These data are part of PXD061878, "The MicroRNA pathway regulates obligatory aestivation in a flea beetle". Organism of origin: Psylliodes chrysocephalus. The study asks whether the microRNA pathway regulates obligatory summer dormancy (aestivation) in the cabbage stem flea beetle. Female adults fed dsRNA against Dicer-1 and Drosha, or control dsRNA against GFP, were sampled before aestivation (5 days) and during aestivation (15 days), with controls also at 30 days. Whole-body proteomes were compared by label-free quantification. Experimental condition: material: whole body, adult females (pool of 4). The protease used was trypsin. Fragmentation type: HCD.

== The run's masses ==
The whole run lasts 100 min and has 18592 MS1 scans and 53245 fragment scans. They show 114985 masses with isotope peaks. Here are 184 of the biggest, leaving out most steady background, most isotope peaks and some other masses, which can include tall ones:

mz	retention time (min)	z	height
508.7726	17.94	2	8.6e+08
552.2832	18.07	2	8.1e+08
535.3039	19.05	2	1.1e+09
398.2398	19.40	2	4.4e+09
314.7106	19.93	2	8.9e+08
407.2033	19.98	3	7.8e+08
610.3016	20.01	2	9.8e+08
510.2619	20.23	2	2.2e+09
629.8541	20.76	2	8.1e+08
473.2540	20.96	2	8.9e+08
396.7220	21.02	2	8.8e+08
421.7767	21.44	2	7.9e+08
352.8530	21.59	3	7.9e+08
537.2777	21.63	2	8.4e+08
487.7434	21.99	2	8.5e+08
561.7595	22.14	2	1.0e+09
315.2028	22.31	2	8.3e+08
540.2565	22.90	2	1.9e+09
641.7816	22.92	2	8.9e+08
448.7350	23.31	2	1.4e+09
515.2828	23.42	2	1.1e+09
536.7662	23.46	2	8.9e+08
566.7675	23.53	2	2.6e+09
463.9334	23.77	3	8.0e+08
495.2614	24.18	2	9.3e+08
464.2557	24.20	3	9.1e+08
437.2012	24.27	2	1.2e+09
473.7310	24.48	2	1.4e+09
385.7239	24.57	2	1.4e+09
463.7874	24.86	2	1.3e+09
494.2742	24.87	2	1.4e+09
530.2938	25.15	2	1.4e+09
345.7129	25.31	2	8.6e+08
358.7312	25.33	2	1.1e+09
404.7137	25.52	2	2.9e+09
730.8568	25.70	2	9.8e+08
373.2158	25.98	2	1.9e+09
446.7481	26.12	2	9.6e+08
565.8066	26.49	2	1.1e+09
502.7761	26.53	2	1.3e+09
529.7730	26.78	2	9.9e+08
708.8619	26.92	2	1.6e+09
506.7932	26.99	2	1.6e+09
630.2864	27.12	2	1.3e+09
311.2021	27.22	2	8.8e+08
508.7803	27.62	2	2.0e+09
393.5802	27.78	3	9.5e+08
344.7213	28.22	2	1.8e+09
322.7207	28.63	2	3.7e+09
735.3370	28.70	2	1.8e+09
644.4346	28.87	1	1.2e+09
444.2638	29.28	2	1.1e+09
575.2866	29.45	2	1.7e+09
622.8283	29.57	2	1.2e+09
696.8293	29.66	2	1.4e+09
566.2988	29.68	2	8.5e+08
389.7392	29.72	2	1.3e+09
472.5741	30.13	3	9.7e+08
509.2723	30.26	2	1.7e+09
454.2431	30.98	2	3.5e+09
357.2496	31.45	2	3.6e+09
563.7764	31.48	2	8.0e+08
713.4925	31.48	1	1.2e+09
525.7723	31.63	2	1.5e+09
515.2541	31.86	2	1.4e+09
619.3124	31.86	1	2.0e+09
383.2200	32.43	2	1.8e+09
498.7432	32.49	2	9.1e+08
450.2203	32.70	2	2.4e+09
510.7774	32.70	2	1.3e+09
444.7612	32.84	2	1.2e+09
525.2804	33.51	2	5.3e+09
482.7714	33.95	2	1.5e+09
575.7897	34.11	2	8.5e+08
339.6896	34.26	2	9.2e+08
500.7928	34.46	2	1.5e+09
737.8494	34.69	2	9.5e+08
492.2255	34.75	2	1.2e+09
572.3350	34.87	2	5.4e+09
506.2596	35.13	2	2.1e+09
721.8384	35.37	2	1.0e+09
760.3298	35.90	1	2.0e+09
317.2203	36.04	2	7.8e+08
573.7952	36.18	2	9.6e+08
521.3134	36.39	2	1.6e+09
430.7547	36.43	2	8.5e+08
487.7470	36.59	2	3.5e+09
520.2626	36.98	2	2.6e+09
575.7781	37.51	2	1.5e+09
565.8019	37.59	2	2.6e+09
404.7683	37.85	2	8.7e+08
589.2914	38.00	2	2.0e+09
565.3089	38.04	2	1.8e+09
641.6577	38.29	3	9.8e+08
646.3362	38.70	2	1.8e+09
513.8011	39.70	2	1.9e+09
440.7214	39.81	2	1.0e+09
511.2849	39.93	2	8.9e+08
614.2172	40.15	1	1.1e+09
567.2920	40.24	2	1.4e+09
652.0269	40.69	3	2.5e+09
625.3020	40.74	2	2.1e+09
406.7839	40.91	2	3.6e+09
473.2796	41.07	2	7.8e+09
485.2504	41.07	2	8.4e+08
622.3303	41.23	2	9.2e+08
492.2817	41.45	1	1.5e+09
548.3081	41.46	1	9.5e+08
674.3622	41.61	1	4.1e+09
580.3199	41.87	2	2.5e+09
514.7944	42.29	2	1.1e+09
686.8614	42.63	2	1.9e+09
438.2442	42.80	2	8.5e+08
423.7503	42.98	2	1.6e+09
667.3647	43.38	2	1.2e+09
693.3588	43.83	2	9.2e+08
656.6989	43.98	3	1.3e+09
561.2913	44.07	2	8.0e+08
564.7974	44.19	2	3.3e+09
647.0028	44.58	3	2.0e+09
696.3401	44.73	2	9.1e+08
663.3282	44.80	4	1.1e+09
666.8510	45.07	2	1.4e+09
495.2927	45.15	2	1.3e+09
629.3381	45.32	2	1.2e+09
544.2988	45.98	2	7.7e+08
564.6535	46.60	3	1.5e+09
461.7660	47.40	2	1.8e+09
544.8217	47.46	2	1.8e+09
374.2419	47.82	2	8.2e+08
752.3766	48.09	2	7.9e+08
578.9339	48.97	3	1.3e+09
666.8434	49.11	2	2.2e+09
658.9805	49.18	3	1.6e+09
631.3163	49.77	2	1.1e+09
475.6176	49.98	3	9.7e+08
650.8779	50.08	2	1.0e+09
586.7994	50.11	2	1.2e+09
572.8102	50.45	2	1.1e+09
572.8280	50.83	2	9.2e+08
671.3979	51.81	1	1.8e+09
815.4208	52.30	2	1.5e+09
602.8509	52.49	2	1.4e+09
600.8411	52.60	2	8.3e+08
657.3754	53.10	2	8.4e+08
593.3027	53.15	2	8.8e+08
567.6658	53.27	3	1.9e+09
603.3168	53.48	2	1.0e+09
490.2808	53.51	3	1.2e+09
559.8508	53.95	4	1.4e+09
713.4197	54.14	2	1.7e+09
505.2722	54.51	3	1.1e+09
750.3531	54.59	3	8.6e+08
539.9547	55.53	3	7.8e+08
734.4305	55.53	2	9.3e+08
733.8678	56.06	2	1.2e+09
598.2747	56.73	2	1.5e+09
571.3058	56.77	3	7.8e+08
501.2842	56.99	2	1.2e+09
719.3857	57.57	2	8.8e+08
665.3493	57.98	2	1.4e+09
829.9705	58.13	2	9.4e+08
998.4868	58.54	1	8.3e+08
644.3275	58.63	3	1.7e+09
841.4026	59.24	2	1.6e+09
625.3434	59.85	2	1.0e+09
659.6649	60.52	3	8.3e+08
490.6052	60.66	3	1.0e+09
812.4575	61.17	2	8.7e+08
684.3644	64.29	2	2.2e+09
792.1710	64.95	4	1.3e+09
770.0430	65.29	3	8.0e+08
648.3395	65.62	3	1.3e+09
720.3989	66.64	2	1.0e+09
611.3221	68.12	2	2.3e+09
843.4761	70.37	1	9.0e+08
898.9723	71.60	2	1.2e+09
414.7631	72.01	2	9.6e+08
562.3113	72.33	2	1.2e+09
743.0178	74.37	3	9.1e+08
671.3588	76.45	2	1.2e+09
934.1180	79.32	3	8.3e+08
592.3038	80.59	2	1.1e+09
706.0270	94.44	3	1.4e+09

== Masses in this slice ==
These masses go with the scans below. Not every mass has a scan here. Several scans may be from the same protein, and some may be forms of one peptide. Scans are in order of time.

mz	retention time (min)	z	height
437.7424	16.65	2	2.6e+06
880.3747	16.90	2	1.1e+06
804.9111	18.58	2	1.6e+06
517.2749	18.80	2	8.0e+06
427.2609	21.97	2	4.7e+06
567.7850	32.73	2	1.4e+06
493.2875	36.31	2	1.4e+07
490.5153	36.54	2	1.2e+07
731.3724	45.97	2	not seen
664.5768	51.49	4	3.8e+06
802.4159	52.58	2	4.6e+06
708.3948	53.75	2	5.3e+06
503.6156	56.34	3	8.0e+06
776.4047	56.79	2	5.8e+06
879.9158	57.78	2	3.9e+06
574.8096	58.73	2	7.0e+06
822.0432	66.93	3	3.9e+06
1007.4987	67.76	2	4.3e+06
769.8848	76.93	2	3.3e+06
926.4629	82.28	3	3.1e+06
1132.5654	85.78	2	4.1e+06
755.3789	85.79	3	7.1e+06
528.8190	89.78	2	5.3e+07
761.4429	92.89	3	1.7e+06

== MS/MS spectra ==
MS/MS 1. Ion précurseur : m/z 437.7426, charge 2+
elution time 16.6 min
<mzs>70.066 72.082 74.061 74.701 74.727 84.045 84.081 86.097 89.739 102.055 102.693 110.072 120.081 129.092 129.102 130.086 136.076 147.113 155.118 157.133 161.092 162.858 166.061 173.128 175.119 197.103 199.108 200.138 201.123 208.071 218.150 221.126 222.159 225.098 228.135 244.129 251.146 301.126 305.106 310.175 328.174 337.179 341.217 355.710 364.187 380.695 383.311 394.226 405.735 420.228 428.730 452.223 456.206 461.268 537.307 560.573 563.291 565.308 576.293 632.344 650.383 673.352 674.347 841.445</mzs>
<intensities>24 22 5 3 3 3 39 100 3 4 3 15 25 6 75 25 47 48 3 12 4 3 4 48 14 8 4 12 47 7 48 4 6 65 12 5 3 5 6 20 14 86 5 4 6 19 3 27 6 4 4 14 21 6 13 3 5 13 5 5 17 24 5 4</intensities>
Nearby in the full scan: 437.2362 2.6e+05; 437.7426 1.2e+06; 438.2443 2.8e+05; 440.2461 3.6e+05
Peak identities: 147.113 (y(1) +K), 310.175 (y(2) +Y), 537.307 (y(4) +NI), 650.383 (y(5) +L), 394.226 (y(6)^2 +H), 225.098 (b(2) +SH), 452.223 (b(4) +LN), 565.308 (b(5) +I), 129.102 (y(1)-H2O), 130.086 (y(1)-NH3), 197.103 (a(2)), 428.730 (p-H2O^2), 341.217 (int. LNI), 84.081 (immonium K-NH3), 86.097 (immonium L/I), 110.072 (immonium H), 136.076 (immonium Y)
Top hit: SHLNIYK
Confidence in the match: 99%

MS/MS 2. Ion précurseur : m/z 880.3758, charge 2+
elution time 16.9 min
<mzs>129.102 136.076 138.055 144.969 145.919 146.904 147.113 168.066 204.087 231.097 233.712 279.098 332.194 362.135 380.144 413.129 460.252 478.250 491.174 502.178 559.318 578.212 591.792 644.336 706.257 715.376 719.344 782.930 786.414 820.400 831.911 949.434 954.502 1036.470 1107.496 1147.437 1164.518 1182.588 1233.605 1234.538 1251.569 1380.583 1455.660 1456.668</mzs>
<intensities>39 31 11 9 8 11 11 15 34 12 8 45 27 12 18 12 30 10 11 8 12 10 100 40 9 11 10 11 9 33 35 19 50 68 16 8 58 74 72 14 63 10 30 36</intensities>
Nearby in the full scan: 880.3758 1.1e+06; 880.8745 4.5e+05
Peak identities: 147.113 (y(1) +K), 332.194 (y(3) +NA), 460.252 (y(4) +Q), 559.318 (y(5) +V), 719.344 (y(6) +C(cam)), 820.400 (y(7) +T), 949.434 (y(8) +E), 1036.470 (y(9) +S), 1107.496 (y(10) +A), 1164.518 (y(11) +G), 1251.569 (y(12) +S), 1380.583 (y(13) +E), 279.098 (b(2) +YD), 380.144 (b(3) +T), 129.102 (y(1)-H2O), 1234.538 (y(12)-NH3), 362.135 (b(3)-H2O), 491.174 (b(4)-H2O), 578.212 (b(5)-H2O), 706.257 (b(7)-H2O), 231.097 (int. TE), 136.076 (immonium Y)
Top hit: YDTESGASETC(cam)VQNAK
Confidence in the match: 99%

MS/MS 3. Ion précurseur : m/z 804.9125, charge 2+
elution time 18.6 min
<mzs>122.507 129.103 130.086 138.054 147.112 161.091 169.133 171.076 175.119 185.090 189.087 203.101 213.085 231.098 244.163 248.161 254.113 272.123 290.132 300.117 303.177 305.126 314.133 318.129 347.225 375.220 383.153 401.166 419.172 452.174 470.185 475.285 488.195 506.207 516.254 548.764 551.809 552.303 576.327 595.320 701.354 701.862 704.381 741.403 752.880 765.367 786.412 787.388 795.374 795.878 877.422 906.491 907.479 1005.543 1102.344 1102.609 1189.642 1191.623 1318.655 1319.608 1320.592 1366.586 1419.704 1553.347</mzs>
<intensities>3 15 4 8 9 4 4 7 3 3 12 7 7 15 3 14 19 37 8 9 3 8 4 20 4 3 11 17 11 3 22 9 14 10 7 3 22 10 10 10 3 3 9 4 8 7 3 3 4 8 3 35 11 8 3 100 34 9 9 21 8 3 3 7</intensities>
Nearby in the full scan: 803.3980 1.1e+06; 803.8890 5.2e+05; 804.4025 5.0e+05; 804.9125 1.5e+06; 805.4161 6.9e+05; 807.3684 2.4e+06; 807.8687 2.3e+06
Peak identities: 147.112 (y(1) +K), 248.161 (y(2) +T), 347.225 (y(3) +V), 475.285 (y(4) +Q), 576.327 (y(5) +T), 704.381 (y(6) +Q), 906.491 (y(8) +TT), 1005.543 (y(9) +V), 1102.609 (y(10) +P), 551.809 (y(10)^2), 1189.642 (y(11) +S), 595.320 (y(11)^2), 1318.655 (y(12) +E), 1419.704 (y(13) +T), 189.087 (b(2) +ST), 290.132 (b(3) +T), 419.172 (b(4) +E), 506.207 (b(5) +S), 129.103 (y(1)-H2O), 130.086 (y(1)-NH3), 701.354 (y(13)-H2O^2), 701.862 (y(13)-NH3^2), 171.076 (b(2)-H2O), 272.123 (b(3)-H2O), 401.166 (b(4)-H2O), 488.195 (b(5)-H2O), 161.091 (a(2)), 795.878 (p-NH3^2), 185.090 (int. SP), 203.101 (int. TT), 213.085 (int. TE-H2O), 231.098 (int. TE), 300.117 (int. TES-H2O), 314.133 (int. ESP), 318.129 (int. TES)
Top hit: STTESPVTTQTQVTK via the M+1 peak
Confidence in the match: 99%

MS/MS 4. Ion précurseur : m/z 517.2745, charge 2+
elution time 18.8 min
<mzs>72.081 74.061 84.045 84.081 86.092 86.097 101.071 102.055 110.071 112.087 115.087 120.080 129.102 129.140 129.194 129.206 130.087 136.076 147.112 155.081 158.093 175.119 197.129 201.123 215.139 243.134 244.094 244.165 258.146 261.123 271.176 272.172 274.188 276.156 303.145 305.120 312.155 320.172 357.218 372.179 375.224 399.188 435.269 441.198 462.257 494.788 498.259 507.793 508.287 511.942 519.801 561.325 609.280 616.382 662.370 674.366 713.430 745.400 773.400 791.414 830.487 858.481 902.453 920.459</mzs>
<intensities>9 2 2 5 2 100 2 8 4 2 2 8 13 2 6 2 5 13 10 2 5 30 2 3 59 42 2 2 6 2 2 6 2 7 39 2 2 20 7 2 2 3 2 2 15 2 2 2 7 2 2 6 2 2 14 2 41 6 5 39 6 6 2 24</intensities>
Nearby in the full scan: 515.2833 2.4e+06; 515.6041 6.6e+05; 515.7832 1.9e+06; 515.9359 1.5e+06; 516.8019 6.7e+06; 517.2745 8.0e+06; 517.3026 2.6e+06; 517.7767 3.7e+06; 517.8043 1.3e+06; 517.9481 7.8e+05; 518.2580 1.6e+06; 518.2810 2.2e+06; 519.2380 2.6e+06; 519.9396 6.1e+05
Peak identities: 147.112 (y(1) +K), 276.156 (y(2) +E), 375.224 (y(3) +V), 462.257 (y(4) +S), 561.325 (y(5) +V), 662.370 (y(6) +T), 791.414 (y(7) +E), 920.459 (y(8) +E), 243.134 (b(2) +IE), 372.179 (b(3) +E), 129.102 (y(1)-H2O), 130.087 (y(1)-NH3), 258.146 (y(2)-H2O), 357.218 (y(3)-H2O), 773.400 (y(7)-H2O), 902.453 (y(8)-H2O), 215.139 (a(2)), 201.123 (int. TV), 72.081 (immonium V), 74.061 (immonium T), 84.045 (immonium E-H2O), 84.081 (immonium K-NH3), 86.097 (immonium L/I), 102.055 (immonium E)
Top hit: IEETVSVEK
Confidence in the match: 99%

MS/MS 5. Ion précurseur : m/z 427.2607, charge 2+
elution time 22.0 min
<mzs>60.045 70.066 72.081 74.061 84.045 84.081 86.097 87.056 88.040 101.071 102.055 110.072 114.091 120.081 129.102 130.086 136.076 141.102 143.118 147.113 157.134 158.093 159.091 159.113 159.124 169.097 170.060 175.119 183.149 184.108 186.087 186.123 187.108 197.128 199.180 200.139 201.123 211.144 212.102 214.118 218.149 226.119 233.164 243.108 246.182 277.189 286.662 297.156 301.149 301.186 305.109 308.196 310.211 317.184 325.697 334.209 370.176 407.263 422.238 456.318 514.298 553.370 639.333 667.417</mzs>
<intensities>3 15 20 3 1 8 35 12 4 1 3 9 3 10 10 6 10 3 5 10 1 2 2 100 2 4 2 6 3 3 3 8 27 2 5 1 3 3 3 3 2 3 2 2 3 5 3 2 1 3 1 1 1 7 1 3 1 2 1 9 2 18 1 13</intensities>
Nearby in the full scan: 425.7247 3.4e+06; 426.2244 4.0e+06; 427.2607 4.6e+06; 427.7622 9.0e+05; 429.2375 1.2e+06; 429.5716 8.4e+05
Peak identities: 147.113 (y(1) +K), 246.182 (y(2) +V), 456.318 (y(4) +PL), 553.370 (y(5) +P), 277.189 (y(5)^2), 667.417 (y(6) +N), 334.209 (y(6)^2), 187.108 (b(2) +SV), 301.149 (b(3) +N), 129.102 (y(1)-H2O), 130.086 (y(1)-NH3), 325.697 (y(6)-NH3^2), 169.097 (b(2)-H2O), 60.045 (a(1)), 159.113 (a(2)), 183.149 (int. PL-CO), 184.108 (int. NP-CO), 186.123 (int. VN-CO), 211.144 (int. PL), 212.102 (int. NP), 214.118 (int. VN), 308.196 (int. PPL), 310.211 (int. PLV), 407.263 (int. PPLV), 422.238 (int. NPPL), 70.066 (immonium P), 72.081 (immonium V), 84.081 (immonium K-NH3), 86.097 (immonium L/I), 87.056 (immonium N)
Top hit: SVNPPLVK
Confidence in the match: 98%

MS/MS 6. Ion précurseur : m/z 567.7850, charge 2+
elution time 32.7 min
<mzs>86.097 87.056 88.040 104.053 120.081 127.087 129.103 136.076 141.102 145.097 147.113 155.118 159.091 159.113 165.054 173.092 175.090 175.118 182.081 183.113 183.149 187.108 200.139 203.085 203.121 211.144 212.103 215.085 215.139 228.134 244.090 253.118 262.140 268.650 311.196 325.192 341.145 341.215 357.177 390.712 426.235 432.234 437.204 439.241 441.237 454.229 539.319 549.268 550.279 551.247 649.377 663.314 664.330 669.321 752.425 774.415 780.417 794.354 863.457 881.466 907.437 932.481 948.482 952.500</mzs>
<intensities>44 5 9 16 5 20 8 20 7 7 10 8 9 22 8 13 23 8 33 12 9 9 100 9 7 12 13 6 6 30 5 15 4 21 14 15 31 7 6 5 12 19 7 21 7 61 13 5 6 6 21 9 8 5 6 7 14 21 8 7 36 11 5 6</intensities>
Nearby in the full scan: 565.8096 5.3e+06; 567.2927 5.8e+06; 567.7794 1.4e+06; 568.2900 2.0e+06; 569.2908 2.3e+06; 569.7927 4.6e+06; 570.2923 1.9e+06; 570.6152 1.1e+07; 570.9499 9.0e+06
Peak identities: 147.113 (y(1) +K), 262.140 (y(2) +D), 774.415 (y(7)), 932.481 (y(9) +SA), 203.085 (b(2) +AM), 129.103 (y(1)-H2O), 175.090 (a(2)), 88.040 (immonium D), 104.053 (immonium M), 159.091 (immonium W)
Top hit: AMSAGWVAVDK
Confidence in the match: 50%
Could also be: NILMNC(cam)ELK - 25%
The evidence is split between these peptides.

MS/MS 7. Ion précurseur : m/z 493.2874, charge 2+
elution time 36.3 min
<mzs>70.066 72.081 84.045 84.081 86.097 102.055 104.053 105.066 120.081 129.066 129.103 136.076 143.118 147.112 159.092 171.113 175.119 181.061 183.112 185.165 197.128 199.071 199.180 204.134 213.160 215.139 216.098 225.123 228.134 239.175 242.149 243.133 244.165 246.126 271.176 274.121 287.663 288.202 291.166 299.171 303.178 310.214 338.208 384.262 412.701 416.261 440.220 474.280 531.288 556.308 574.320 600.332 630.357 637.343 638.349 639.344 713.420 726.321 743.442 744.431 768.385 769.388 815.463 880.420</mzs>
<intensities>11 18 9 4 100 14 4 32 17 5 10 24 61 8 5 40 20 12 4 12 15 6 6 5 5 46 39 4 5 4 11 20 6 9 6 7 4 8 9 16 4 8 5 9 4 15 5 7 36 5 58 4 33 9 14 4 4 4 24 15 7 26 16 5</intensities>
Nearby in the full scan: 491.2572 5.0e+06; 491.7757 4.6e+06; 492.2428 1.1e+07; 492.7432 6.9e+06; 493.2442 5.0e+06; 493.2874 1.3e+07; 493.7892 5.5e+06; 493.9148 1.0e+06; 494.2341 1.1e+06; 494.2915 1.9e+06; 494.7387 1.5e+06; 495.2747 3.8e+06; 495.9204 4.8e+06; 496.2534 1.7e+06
Peak identities: 175.119 (y(1) +R), 303.178 (y(2) +Q), 416.261 (y(3) +L), 531.288 (y(4) +D), 630.357 (y(5) +V), 743.442 (y(6) +I), 243.133 (b(2) +EI), 225.123 (b(2)-H2O), 338.208 (b(3)-H2O), 102.055 (a(1)), 215.139 (a(2)), 72.081 (immonium V), 84.045 (immonium E-H2O), 86.097 (immonium L/I)
Top hit: EIIVDLQR
Confidence in the match: 99%

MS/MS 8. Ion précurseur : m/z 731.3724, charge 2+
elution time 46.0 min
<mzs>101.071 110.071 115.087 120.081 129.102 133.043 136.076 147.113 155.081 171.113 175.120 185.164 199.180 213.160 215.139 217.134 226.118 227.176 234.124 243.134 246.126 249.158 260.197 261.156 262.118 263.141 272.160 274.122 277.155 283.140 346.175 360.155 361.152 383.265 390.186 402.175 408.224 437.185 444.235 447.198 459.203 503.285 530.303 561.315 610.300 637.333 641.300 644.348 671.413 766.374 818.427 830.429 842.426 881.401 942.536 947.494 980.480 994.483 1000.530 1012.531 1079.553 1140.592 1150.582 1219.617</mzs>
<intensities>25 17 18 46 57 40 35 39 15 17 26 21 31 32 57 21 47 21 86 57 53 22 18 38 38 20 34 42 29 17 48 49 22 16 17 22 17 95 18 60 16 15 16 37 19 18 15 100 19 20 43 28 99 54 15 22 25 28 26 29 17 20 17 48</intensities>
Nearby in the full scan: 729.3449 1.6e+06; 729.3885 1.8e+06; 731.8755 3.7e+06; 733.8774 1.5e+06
Peak identities: 147.113 (y(1) +K), 261.156 (y(2) +N), 503.285 (y(4) +LE), 818.427 (y(7) +SDI), 1219.617 (y(11)), 243.134 (b(2) +LE), 129.102 (y(1)-H2O), 215.139 (a(2))
Top hit: LESSNISDILENK
Confidence in the match: 70%
Probable second peptide in the scan: VLVAVNGGVYDVTR, charge 2, m/z 731.41; its peaks: 175.120 (y(1)), 213.160 (b(2)), 383.265 (b(4)), 980.480 (y(9)), 1079.553 (y(10)), 1150.582 (y(11))

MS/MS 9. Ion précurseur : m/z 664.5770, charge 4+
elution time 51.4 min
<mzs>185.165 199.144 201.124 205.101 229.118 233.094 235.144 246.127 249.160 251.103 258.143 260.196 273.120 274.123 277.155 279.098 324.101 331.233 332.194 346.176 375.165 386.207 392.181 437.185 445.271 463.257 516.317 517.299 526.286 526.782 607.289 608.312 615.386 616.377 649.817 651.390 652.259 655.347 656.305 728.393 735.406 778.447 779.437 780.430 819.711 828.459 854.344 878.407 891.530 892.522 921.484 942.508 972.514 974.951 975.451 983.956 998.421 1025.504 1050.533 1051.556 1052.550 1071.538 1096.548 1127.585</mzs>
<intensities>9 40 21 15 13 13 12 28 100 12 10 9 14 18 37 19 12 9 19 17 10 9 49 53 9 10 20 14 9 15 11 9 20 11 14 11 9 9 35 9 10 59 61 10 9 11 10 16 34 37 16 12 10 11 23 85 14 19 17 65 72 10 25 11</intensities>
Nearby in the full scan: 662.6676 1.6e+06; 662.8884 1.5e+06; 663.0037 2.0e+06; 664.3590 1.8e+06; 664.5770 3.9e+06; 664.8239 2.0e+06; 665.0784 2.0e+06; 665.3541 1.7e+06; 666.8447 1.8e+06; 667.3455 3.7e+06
Peak identities: 260.196 (y(2) +LK), 331.233 (y(3) +A), 735.406 (y(6) +FQE), 921.484 (y(7) +W), 1050.533 (y(8) +E), 878.407 (y(14)^2), 983.956 (y(16)^2 +PN), 656.305 (y(16)^3), 819.711 (y(20)^3), 199.144 (b(2) +VV), 649.817 (y(10)-NH3^2), 974.951 (y(16)-H2O^2), 975.451 (y(16)-NH3^2), 392.181 (int. LDY)
Top hit: VVLDYVPNHTSDQHEWFQEALK
Confidence in the match: 90%
Probable second peptide in the scan: LYC(cam)IYVAIGQK, charge 2, m/z 664.36; its peaks: 277.155 (b(2)), 332.194 (y(3)), 437.185 (b(3)), 516.317 (y(5)), 615.386 (y(6)), 778.447 (y(7)), 891.530 (y(8)), 1051.556 (y(9))

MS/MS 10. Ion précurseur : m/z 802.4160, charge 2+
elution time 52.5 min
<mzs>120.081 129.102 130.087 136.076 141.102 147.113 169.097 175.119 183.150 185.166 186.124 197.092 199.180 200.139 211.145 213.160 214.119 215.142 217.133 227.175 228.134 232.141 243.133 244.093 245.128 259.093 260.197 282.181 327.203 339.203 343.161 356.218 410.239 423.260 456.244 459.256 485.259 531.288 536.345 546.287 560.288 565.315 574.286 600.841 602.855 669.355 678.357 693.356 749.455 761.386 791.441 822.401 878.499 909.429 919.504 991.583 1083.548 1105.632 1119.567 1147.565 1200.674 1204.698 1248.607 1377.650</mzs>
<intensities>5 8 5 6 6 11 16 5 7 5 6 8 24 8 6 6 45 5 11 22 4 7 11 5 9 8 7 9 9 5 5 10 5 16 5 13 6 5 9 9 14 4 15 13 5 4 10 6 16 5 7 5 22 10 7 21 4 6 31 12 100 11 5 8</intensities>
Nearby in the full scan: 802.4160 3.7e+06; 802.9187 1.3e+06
Peak identities: 147.113 (y(1) +K), 459.256 (y(4) +PQS), 546.287 (y(5) +S), 693.356 (y(6) +F), 822.401 (y(7) +E), 909.429 (y(8) +S), 1119.567 (y(10) +PL), 560.288 (y(10)^2), 1248.607 (y(11) +E), 1377.650 (y(12) +E), 227.175 (b(2) +LL), 356.218 (b(3) +E), 485.259 (b(4) +E), 129.102 (y(1)-H2O), 130.087 (y(1)-NH3), 199.180 (a(2)), 574.286 (int. PLSEF), 120.081 (immonium F)
Top hit: LLEEPLSEFSPQSK
Confidence in the match: 99%

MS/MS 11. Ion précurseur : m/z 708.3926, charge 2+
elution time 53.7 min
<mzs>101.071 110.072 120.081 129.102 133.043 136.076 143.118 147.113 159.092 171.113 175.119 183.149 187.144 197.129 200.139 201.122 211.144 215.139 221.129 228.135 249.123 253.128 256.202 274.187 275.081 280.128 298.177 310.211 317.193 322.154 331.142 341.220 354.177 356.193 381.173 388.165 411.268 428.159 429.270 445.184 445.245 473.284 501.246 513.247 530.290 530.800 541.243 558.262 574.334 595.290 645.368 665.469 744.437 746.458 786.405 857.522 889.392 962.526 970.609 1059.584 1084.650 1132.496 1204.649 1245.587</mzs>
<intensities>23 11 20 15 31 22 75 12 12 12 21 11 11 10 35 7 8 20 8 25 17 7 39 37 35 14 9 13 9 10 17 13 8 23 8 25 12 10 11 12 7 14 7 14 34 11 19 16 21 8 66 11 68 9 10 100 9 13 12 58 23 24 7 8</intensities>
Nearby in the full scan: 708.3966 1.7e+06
Peak identities: 175.119 (y(1) +R), 317.193 (y(3) +AA), 473.284 (y(5) +GV), 574.334 (y(6) +T), 645.368 (y(7) +A), 744.437 (y(8) +V), 857.522 (y(9) +L), 970.609 (y(10) +I), 1084.650 (y(11) +N), 171.113 (b(2) +GI), 331.142 (b(3) +C(cam)), 445.184 (b(4) +N), 428.159 (b(4)-NH3), 541.243 (b(5)-NH3), 143.118 (a(2)), 228.135 (int. GVA), 341.220 (int. NIL), 388.165 (int. IC(cam)N), 501.246 (int. IC(cam)NI), 133.043 (immonium C(cam))
Top hit: GIC(cam)NILVATGVAAR via the M+1 peak
Confidence in the match: 90%

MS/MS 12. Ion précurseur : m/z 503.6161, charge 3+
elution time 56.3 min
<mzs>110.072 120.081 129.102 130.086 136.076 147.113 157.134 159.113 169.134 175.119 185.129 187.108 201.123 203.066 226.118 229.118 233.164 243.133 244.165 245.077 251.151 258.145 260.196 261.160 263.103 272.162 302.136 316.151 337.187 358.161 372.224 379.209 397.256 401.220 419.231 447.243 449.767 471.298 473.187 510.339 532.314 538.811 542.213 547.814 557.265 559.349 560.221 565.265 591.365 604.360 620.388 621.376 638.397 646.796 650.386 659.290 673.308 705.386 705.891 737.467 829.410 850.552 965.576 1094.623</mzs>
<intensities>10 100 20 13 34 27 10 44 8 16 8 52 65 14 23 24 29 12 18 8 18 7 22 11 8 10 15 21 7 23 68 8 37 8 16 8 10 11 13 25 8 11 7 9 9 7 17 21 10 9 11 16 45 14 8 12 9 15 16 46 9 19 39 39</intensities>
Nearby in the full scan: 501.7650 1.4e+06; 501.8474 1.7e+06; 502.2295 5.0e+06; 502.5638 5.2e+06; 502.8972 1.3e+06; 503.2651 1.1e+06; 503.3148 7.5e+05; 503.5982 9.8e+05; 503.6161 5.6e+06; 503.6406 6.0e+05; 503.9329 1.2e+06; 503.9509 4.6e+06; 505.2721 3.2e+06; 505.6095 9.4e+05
Peak identities: 147.113 (y(1) +K), 260.196 (y(2) +L), 397.256 (y(3) +H), 510.339 (y(4) +L), 638.397 (y(5) +Q), 737.467 (y(6) +V), 850.552 (y(7) +L), 965.576 (y(8) +D), 1094.623 (y(9) +E), 547.814 (y(9)^2), 604.360 (y(10)^2 +I), 705.386 (y(12)^2 +SD), 187.108 (b(2) +VS), 302.136 (b(3) +D), 659.290 (b(6) +IED), 129.102 (y(1)-H2O), 130.086 (y(1)-NH3), 621.376 (y(5)-NH3), 538.811 (y(9)-H2O^2), 159.113 (a(2)), 316.151 (int. SDI), 358.161 (int. DIE), 379.209 (int. QLH), 473.187 (int. DIED), 110.072 (immonium H), 705.891 (y(12)^2 isotope)
Top hit: VSDIEDLVQLHLK
Confidence in the match: 99%

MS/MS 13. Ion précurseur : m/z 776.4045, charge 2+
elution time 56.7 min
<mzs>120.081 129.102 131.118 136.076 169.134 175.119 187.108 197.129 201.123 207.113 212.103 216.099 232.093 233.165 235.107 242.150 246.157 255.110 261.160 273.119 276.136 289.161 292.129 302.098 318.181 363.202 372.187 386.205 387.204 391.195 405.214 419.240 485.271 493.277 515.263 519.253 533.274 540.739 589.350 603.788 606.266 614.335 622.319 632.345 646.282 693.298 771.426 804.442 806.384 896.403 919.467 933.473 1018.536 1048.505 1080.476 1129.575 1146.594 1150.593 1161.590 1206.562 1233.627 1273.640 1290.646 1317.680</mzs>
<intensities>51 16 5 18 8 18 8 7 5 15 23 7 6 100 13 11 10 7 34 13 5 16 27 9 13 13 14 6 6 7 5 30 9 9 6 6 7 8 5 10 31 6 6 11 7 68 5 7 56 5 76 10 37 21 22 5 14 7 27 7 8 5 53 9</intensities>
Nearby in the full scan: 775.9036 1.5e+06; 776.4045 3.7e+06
Peak identities: 175.119 (y(1) +R), 289.161 (y(2) +N), 606.266 (y(5) +GME), 693.298 (y(6) +S), 806.384 (y(7) +L), 919.467 (y(8) +L), 1018.536 (y(9) +V), 1146.594 (y(10) +Q), 1233.627 (y(11) +S), 1290.646 (y(12) +G), 261.160 (b(2) +FI), 318.181 (b(3) +G), 405.214 (b(4) +S), 533.274 (b(5) +Q), 632.345 (b(6) +V), 1129.575 (y(10)-NH3), 387.204 (b(4)-H2O), 515.263 (b(5)-H2O), 614.335 (b(6)-H2O), 233.165 (a(2)), 201.123 (int. LS), 216.099 (int. SQ), 255.110 (int. GSQ-H2O), 273.119 (int. GSQ), 372.187 (int. GSQV), 386.205 (int. IGSQ), 120.081 (immonium F)
Top hit: FIGSQVLLSGMENR via the M+1 peak
Confidence in the match: 99%

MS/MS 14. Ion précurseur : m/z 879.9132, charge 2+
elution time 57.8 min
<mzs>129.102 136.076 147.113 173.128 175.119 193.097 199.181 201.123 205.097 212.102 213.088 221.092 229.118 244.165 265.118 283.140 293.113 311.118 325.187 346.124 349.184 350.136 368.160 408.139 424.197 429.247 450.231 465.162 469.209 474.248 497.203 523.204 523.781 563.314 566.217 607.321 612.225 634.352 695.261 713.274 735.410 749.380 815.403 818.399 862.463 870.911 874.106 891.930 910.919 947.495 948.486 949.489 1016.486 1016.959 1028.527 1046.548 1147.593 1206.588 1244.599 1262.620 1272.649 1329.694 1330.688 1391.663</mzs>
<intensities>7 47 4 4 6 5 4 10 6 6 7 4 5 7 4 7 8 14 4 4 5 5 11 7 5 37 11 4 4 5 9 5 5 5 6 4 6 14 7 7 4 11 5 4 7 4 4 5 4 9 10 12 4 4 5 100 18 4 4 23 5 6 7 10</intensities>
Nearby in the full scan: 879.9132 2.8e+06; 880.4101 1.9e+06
Peak identities: 175.119 (y(1) +R), 349.184 (y(3) +SS), 450.231 (y(4) +T), 563.314 (y(5) +L), 634.352 (y(6) +A), 749.380 (y(7) +D), 862.463 (y(8) +L), 949.489 (y(9) +S), 1046.548 (y(10) +P), 523.781 (y(10)^2), 1147.593 (y(11) +T), 1262.620 (y(12) +D), 1391.663 (y(13) +E), 205.097 (b(2) +FG), 368.160 (b(3) +Y), 497.203 (b(4) +E), 612.225 (b(5) +D), 713.274 (b(6) +T), 1028.527 (y(10)-H2O), 695.261 (b(6)-H2O), 469.209 (a(4)), 870.911 (p-H2O^2), 173.128 (int. SL-CO), 193.097 (int. GY-CO), 201.123 (int. SL), 221.092 (int. GY), 229.118 (int. LD), 265.118 (int. YE-CO), 293.113 (int. YE), 346.124 (int. EDT), 350.136 (int. GYE), 408.139 (int. YED), 465.162 (int. GYED), 136.076 (immonium Y)
Top hit: FGYEDTPSLDALTSSR
Confidence in the match: 99%

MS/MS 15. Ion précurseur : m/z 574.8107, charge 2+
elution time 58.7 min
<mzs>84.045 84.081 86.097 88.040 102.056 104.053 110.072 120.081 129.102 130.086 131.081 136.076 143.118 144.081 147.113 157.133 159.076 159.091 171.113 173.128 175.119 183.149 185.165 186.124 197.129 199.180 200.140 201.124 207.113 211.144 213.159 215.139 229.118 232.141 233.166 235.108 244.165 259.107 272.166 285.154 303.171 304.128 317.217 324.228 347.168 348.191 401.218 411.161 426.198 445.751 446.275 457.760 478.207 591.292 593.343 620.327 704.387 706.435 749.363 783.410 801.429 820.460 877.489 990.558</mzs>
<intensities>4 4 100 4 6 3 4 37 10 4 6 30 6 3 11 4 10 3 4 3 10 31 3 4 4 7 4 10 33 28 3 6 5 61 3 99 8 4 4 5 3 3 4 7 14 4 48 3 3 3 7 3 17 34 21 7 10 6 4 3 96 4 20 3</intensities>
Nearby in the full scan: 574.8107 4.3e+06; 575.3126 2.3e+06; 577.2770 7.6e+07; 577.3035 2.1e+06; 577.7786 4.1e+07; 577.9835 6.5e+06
Peak identities: 175.119 (y(1) +R), 232.141 (y(2) +G), 347.168 (y(3) +N(deam)), 478.207 (y(4) +M), 591.292 (y(5) +I), 801.429 (y(7) +PI), 401.218 (y(7)^2), 457.760 (y(8)^2 +I), 235.108 (b(2) +YA), 348.191 (b(3) +I), 207.113 (a(2)), 183.149 (int. IP-CO), 211.144 (int. IP), 324.228 (int. IPI), 86.097 (immonium L/I), 104.053 (immonium M), 136.076 (immonium Y)
Top hit: YAIPIIMN(deam)GR
Confidence in the match: 99%

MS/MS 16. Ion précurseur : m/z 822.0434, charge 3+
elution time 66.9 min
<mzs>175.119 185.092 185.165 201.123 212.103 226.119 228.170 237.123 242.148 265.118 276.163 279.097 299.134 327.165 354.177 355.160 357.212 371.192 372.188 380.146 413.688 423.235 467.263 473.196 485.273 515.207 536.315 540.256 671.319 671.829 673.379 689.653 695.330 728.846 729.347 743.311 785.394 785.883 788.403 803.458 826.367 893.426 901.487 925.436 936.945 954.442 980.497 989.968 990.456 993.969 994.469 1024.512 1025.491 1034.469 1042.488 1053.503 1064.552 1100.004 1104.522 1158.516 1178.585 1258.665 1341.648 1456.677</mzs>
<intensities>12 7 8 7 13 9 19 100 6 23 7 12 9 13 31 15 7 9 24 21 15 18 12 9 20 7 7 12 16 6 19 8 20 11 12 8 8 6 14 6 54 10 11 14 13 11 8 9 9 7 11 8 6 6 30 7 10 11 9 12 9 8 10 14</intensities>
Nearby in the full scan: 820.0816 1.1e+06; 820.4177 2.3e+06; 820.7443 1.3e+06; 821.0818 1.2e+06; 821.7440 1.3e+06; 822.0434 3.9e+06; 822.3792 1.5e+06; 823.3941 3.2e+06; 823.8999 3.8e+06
Peak identities: 175.119 (y(1) +R), 276.163 (y(2) +T), 423.235 (y(3) +F), 536.315 (y(4) +I), 673.379 (y(5) +H), 788.403 (y(6) +D), 901.487 (y(7) +L), 1064.552 (y(8) +Y), 1178.585 (y(9) +N), 1341.648 (y(10) +Y), 1456.677 (y(11) +D), 728.846 (y(11)^2), 785.394 (y(12)^2 +I), 893.426 (y(14)^2 +SE), 936.945 (y(15)^2 +S), 993.969 (y(16)^2 +N), 1042.488 (y(17)^2 +P), 695.330 (y(17)^3), 1100.004 (y(18)^2 +D), 265.118 (b(2) +TY), 380.146 (b(3) +D), 237.123 (a(2)), 212.103 (int. PN), 279.097 (int. YD), 299.134 (int. PNS), 515.207 (int. PNSSE), 729.347 (y(11)^2 isotope), 994.469 (y(16)^2 isotope)
Top hit: TYDPNSSEIDYNYLDHIFTR via the M+1 peak
Confidence in the match: 99%

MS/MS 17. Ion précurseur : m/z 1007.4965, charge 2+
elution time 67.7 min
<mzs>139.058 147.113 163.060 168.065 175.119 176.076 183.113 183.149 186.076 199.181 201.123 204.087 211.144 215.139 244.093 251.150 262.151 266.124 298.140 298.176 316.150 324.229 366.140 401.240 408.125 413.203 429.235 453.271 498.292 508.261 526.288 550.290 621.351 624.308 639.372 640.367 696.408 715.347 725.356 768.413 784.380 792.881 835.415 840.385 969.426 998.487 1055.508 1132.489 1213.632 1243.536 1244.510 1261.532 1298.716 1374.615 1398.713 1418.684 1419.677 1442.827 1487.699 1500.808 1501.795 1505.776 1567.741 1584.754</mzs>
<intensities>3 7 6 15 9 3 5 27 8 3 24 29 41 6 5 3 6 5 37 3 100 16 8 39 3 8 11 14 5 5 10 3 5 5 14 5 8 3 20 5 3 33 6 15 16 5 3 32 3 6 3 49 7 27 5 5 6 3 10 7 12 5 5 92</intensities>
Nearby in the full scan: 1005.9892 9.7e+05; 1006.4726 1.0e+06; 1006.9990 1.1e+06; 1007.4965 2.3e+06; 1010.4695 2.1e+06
Peak identities: 175.119 (y(1) +R), 262.151 (y(2) +S), 624.308 (y(5) +TNF), 725.356 (y(6) +T), 840.385 (y(7) +D), 969.426 (y(8) +E), 1132.489 (y(9) +Y), 1261.532 (y(10) +E), 1374.615 (y(11) +I), 1487.699 (y(12) +L), 1584.754 (y(13) +P), 792.881 (y(13)^2), 201.123 (b(2) +LS), 316.150 (b(3) +D), 429.235 (b(4) +I), 526.288 (b(5) +P), 639.372 (b(6) +L), 1244.510 (y(10)-NH3), 1567.741 (y(13)-NH3), 183.113 (b(2)-H2O), 298.140 (b(3)-H2O), 401.240 (a(4)), 498.292 (a(5)), 998.487 (p-NH3^2), 183.149 (int. IP-CO), 211.144 (int. IP), 324.229 (int. IPL), 413.203 (int. SDIP), 453.271 (int. PLIE)
Top hit: LSDIPLIEYEDTTNFSR via the M+1 peak
Confidence in the match: 99%

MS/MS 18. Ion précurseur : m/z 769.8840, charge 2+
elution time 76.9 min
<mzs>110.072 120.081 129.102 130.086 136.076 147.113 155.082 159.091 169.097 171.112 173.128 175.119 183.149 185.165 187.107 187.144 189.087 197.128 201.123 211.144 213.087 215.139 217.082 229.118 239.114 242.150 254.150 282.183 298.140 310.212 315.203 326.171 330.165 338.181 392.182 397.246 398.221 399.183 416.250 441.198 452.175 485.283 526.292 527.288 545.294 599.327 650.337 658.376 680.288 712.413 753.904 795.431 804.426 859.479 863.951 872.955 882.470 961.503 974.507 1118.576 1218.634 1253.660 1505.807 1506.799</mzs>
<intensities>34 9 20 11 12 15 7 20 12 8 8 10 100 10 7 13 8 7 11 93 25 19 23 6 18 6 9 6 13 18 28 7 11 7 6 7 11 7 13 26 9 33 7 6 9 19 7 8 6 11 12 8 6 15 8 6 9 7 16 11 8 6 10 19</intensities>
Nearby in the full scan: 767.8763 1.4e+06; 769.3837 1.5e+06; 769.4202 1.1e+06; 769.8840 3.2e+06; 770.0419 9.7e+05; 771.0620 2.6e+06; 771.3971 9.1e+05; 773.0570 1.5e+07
Peak identities: 175.119 (y(1) +R), 485.283 (y(4) +PNV), 599.327 (y(5) +N), 712.413 (y(6) +L), 859.479 (y(7) +F), 974.507 (y(8) +D), 650.337 (y(11)^2 +PDL), 452.175 (b(4)), 680.288 (b(6) +LD), 120.081 (immonium F)
Top hit: (pyro)-QQPDLDFLNPNVR
Confidence in the match: 90%

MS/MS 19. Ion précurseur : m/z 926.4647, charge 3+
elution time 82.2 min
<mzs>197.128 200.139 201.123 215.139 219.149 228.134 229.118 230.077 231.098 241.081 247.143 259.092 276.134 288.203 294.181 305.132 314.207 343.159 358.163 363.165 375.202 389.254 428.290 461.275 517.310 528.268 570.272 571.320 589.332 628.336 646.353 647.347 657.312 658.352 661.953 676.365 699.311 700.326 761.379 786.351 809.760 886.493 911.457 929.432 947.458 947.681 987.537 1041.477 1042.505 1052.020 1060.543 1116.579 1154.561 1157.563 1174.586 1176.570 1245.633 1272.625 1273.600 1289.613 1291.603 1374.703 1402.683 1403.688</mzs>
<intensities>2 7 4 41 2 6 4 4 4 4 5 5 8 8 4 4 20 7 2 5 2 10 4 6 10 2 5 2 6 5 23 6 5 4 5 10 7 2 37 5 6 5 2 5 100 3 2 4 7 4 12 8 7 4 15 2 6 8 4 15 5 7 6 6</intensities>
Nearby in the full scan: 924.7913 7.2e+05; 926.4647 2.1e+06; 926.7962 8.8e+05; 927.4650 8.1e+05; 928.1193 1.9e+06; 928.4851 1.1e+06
Peak identities: 288.203 (y(2) +LR), 389.254 (y(3) +T), 517.310 (y(4) +Q), 646.353 (y(5) +E), 761.379 (y(6) +D), 947.458 (y(7) +W), 1060.543 (y(8) +I), 1174.586 (y(9) +N), 1289.613 (y(10) +D), 1402.683 (y(11) +L), 215.139 (b(2) +TL), 314.207 (b(3) +V), 461.275 (b(4) +F), 589.332 (b(5) +Q), 676.365 (b(6) +S), 886.493 (b(8) +PL), 1245.633 (b(11) +TEE), 628.336 (y(5)-H2O), 1157.563 (y(9)-NH3), 1042.505 (y(17)-NH3^2), 1272.625 (y(21)-H2O^2), 197.128 (b(2)-H2O), 571.320 (b(5)-H2O), 658.352 (b(6)-H2O), 200.139 (int. NI-CO), 201.123 (int. LD-CO), 219.149 (int. VF-CO), 228.134 (int. NI), 229.118 (int. LD), 230.077 (int. DN), 231.098 (int. TE), 241.081 (int. EE-H2O), 247.143 (int. VF), 259.092 (int. EE), 276.134 (int. FQ), 343.159 (int. LDN), 358.163 (int. ELD), 363.165 (int. FQS), 375.202 (int. VFQ), 1403.688 (y(11) isotope)
Top hit: TLVFQSPLTEEELDNIWDEQTLR via the M+1 peak
Confidence in the match: 99%

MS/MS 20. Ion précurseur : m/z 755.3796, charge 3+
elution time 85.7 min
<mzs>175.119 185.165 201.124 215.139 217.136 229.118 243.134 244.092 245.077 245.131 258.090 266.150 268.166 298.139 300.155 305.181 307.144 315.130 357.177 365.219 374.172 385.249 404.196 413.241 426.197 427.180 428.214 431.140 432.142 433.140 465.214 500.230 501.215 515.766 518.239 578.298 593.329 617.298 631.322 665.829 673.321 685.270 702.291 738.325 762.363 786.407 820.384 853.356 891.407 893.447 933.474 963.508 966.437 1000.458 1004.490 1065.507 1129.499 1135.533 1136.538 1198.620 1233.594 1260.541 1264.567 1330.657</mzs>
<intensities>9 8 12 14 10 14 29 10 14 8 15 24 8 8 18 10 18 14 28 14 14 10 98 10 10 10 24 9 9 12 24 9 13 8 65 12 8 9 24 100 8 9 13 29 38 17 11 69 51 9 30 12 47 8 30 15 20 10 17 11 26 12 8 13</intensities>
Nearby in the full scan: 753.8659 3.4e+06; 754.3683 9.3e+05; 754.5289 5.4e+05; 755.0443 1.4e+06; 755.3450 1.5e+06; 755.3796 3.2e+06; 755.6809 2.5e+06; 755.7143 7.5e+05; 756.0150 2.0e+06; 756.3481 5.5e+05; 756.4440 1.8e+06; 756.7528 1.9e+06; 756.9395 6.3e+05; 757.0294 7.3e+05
Peak identities: 305.181 (y(3) +SAK), 465.214 (y(4) +C(cam)), 578.298 (y(5) +I), 738.325 (y(6) +C(cam)), 853.356 (y(7) +D), 427.180 (y(7)^2), 966.437 (y(8) +I), 1065.507 (y(9) +V), 1136.538 (y(10) +A), 1233.594 (y(11) +P), 617.298 (y(11)^2), 1330.657 (y(12) +P), 665.829 (y(12)^2), 243.134 (b(2) +LE), 300.155 (b(3) +G), 413.241 (b(4) +L), 786.407 (b(7) +LEM), 933.474 (b(8) +F), 1198.620 (b(11) +PPA), 201.124 (y(2)-NH3), 215.139 (a(2)), 229.118 (int. ID), 245.131 (int. FP), 266.150 (int. PPA), 268.166 (int. PAV), 365.219 (int. PPAV), 374.172 (int. LEM), 593.329 (int. PPAVID)
Top hit: LEGLLEMFPPAVIDC(cam)IC(cam)SAK via the M+1 peak
Confidence in the match: 99%

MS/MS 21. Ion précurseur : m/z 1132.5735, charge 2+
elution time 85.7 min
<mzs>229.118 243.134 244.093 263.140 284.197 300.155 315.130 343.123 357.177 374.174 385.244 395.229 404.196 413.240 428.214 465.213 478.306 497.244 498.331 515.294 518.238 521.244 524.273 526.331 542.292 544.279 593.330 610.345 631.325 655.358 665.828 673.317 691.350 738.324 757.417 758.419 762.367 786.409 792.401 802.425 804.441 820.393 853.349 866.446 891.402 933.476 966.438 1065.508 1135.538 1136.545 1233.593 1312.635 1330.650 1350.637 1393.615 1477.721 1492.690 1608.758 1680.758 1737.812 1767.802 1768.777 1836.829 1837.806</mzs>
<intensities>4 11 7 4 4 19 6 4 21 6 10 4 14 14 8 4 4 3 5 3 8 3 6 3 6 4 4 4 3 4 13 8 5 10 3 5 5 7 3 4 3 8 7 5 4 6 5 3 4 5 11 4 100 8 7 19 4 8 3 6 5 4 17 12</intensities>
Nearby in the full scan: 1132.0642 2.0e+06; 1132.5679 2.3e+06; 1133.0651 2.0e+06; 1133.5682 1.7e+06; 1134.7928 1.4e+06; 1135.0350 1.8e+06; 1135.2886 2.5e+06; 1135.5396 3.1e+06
Peak identities: 465.213 (y(4)), 738.324 (y(6) +C(cam)I), 853.349 (y(7) +D), 966.438 (y(8) +I), 1065.508 (y(9) +V), 1136.545 (y(10) +A), 1233.593 (y(11) +P), 1330.650 (y(12) +P), 665.828 (y(12)^2), 1477.721 (y(13) +F), 1608.758 (y(14) +M), 1737.812 (y(15) +E), 243.134 (b(2) +LE), 300.155 (b(3) +G), 413.240 (b(4) +L), 786.409 (b(7) +LEM), 933.476 (b(8) +F), 1312.635 (y(12)-H2O), 395.229 (b(4)-H2O), 385.244 (a(4)), 229.118 (int. ID), 284.197 (int. GLL), 374.174 (int. LEM), 478.306 (int. PPAVI), 521.244 (int. LEMF), 593.330 (int. PPAVID)
Top hit: LEGLLEMFPPAVIDC(cam)IC(cam)SAK via the M+1 peak
Confidence in the match: 90%

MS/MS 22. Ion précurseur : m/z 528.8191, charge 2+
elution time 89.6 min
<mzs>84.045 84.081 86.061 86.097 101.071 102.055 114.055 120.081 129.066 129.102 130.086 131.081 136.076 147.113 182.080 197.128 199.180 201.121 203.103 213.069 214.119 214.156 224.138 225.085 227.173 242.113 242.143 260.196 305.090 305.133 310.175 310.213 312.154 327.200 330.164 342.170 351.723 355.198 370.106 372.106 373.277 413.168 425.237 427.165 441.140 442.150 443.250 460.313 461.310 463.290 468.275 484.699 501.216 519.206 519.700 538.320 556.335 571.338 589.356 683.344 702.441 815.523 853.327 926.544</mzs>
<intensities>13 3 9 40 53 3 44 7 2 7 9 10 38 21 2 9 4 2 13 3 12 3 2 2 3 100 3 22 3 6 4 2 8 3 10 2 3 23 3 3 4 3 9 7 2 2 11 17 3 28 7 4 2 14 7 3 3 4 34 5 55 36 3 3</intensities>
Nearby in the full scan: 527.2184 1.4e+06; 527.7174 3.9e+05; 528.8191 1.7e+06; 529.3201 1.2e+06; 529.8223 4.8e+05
Peak identities: 147.113 (y(1) +K), 260.196 (y(2) +L), 373.277 (y(3) +I), 460.313 (y(4) +S), 589.356 (y(5) +E), 702.441 (y(6) +I), 351.723 (y(6)^2), 815.523 (y(7) +L), 114.055 (b(1) +(ac)-A), 242.113 (b(2) +Q), 355.198 (b(3) +L), 129.102 (y(1)-H2O), 130.086 (y(1)-NH3), 463.290 (y(8)-H2O^2), 225.085 (b(2)-NH3), 86.061 (a(1)), 214.119 (a(2)), 327.200 (a(3)), 199.180 (int. LI-CO), 201.121 (int. SI), 227.173 (int. LI), 312.154 (int. IES-H2O), 330.164 (int. IES), 443.250 (int. LIES), 84.045 (immonium E-H2O), 84.081 (immonium K-NH3), 86.097 (immonium L/I), 101.071 (immonium Q), 102.055 (immonium E)
Top hit: (ac)-AQLIESILK
Confidence in the match: 99%

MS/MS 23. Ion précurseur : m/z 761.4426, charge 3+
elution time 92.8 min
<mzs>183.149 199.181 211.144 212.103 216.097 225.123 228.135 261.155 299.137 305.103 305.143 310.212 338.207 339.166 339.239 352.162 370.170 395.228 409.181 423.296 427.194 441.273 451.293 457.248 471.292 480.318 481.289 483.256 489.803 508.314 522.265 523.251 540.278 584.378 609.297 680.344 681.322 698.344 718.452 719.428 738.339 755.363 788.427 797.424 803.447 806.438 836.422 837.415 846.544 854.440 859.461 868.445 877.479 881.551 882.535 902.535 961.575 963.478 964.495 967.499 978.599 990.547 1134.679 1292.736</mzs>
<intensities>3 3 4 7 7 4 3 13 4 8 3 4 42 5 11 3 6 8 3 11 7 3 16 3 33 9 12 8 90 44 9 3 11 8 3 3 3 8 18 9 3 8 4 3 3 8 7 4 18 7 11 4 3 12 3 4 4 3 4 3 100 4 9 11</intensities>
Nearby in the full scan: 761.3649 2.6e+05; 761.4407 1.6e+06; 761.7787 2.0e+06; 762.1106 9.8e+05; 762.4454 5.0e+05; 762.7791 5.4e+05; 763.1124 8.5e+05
Peak identities: 261.155 (y(2) +KN), 471.292 (y(4) +PL), 584.378 (y(5) +L), 881.551 (y(8) +PSI), 441.273 (y(8)^2), 978.599 (y(9) +P), 489.803 (y(9)^2), 1134.679 (y(11) +GV), 1292.736 (y(13) +SA), 225.123 (b(2) +(pyro)-QL), 338.207 (b(3) +L), 451.293 (b(4) +L), 508.314 (b(5) +G), 806.438 (b(8) +PNS), 877.479 (b(9) +A), 990.547 (b(10) +I), 961.575 (y(9)-NH3), 481.289 (y(9)-NH3^2), 788.427 (b(8)-H2O), 859.461 (b(9)-H2O), 310.212 (a(3)), 423.296 (a(4)), 480.318 (a(5)), 183.149 (int. LP-CO), 211.144 (int. LP), 212.103 (int. PN), 216.097 (int. SAG), 228.135 (int. AGV), 299.137 (int. PNS), 339.239 (int. PLK), 370.170 (int. PNSA), 395.228 (int. PPSI), 483.256 (int. PNSAI)
Top hit: (pyro)-QLLLGPNSAISAGVPPSILPLKN
Confidence in the match: 99%

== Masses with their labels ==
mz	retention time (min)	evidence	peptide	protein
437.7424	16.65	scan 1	SHLNIYK	alpha-glucosidase (A0A9P0G5P4)
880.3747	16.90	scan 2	YDTESGASETC(cam)VQNAK	Calponin-homology (CH) domain-containing protein (A0A9P0CZX9)
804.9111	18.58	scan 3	STTESPVTTQTQVTK via the M+1 peak	Calponin-homology (CH) domain-containing protein (A0A9P0CZX9)
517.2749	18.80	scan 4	IEETVSVEK	Calponin-homology (CH) domain-containing protein (A0A9P0CZX9)
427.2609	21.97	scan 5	SVNPPLVK	phenylalanine--tRNA ligase (A0A9P0D821)
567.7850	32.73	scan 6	AMSAGWVAVDK (uncertain)	phenylalanine--tRNA ligase (A0A9P0D821), if the peptide is right
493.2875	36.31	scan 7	EIIVDLQR	Calponin-homology (CH) domain-containing protein (A0A9P0CZX9)
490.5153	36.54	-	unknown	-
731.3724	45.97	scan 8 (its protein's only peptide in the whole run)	LESSNISDILENK (uncertain)	28S ribosomal protein S27, mitochondrial (A0A9P0CN46), if the peptide is right (rests on one peptide)
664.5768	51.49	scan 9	VVLDYVPNHTSDQHEWFQEALK	alpha-glucosidase (A0A9P0G5P4)
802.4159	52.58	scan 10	LLEEPLSEFSPQSK	Calponin-homology (CH) domain-containing protein (A0A9P0CZX9)
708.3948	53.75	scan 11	GIC(cam)NILVATGVAAR via the M+1 peak	RNA helicase (A0A9P0D6S9)
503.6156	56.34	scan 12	VSDIEDLVQLHLK	phenylalanine--tRNA ligase (A0A9P0D821)
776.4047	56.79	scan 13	FIGSQVLLSGMENR via the M+1 peak	Calponin-homology (CH) domain-containing protein (A0A9P0CZX9)
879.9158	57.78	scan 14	FGYEDTPSLDALTSSR	Calponin-homology (CH) domain-containing protein (A0A9P0CZX9)
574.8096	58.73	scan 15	YAIPIIMN(deam)GR	RNA helicase (A0A9P0D6S9)
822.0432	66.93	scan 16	TYDPNSSEIDYNYLDHIFTR via the M+1 peak	alpha-glucosidase (A0A9P0G5P4)
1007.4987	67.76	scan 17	LSDIPLIEYEDTTNFSR via the M+1 peak	Calponin-homology (CH) domain-containing protein (A0A9P0CZX9)
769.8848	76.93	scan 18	(pyro)-QQPDLDFLNPNVR	alpha-glucosidase (A0A9P0G5P4)
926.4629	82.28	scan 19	TLVFQSPLTEEELDNIWDEQTLR via the M+1 peak	Calponin-homology (CH) domain-containing protein (A0A9P0CZX9)
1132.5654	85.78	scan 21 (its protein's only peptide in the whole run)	LEGLLEMFPPAVIDC(cam)IC(cam)SAK via the M+1 peak	Mitochondrial import receptor subunit TOM22 homolog (A0A9P0GCE6) (rests on one peptide)
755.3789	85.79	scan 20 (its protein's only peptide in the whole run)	LEGLLEMFPPAVIDC(cam)IC(cam)SAK via the M+1 peak	Mitochondrial import receptor subunit TOM22 homolog (A0A9P0GCE6) (rests on one peptide)
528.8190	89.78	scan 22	(ac)-AQLIESILK	phenylalanine--tRNA ligase (A0A9P0D821)
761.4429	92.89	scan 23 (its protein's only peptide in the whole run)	(pyro)-QLLLGPNSAISAGVPPSILPLKN	Mitochondrial import receptor subunit TOM22 homolog (A0A9P0GCE6) (rests on one peptide)

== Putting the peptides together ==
- Scans 1, 9, 16 and 18: 4 peptides of alpha-glucosidase (PSYICH_LOCUS1132, A0A9P0G5P4). These scans cover residues 117-138, 190-202, 241-260 and 466-472 of its 566 residues.
- Scans 2, 3, 4, 7, 10, 13, 14, 17 and 19: 9 peptides of Calponin-homology (CH) domain-containing protein (PSYICH_LOCUS10313, A0A9P0CZX9). These scans cover residues 181-196, 1419-1432, 2009-2016, 2064-2080, 3148-3163, 3299-3312, 3356-3378 and 3423-3446 of its 3614 residues.
- Scans 5, 12 and 22: 3 peptides of phenylalanine--tRNA ligase (PSYICH_LOCUS13131, A0A9P0D821). These scans cover residues 2-10, 115-122 and 125-137 of its 615 residues. Scan 6 may belong here too.
- Scans 11 and 15: 2 peptides of RNA helicase (PSYICH_LOCUS15060, A0A9P0D6S9). These scans cover residues 283-292 and 554-567 of its 677 residues.
- Scans 20, 21 and 23: 2 peptides of Mitochondrial import receptor subunit TOM22 homolog (PSYICH_LOCUS8364, A0A9P0GCE6). These scans cover residues 54-73 and 124-146 of its 146 residues.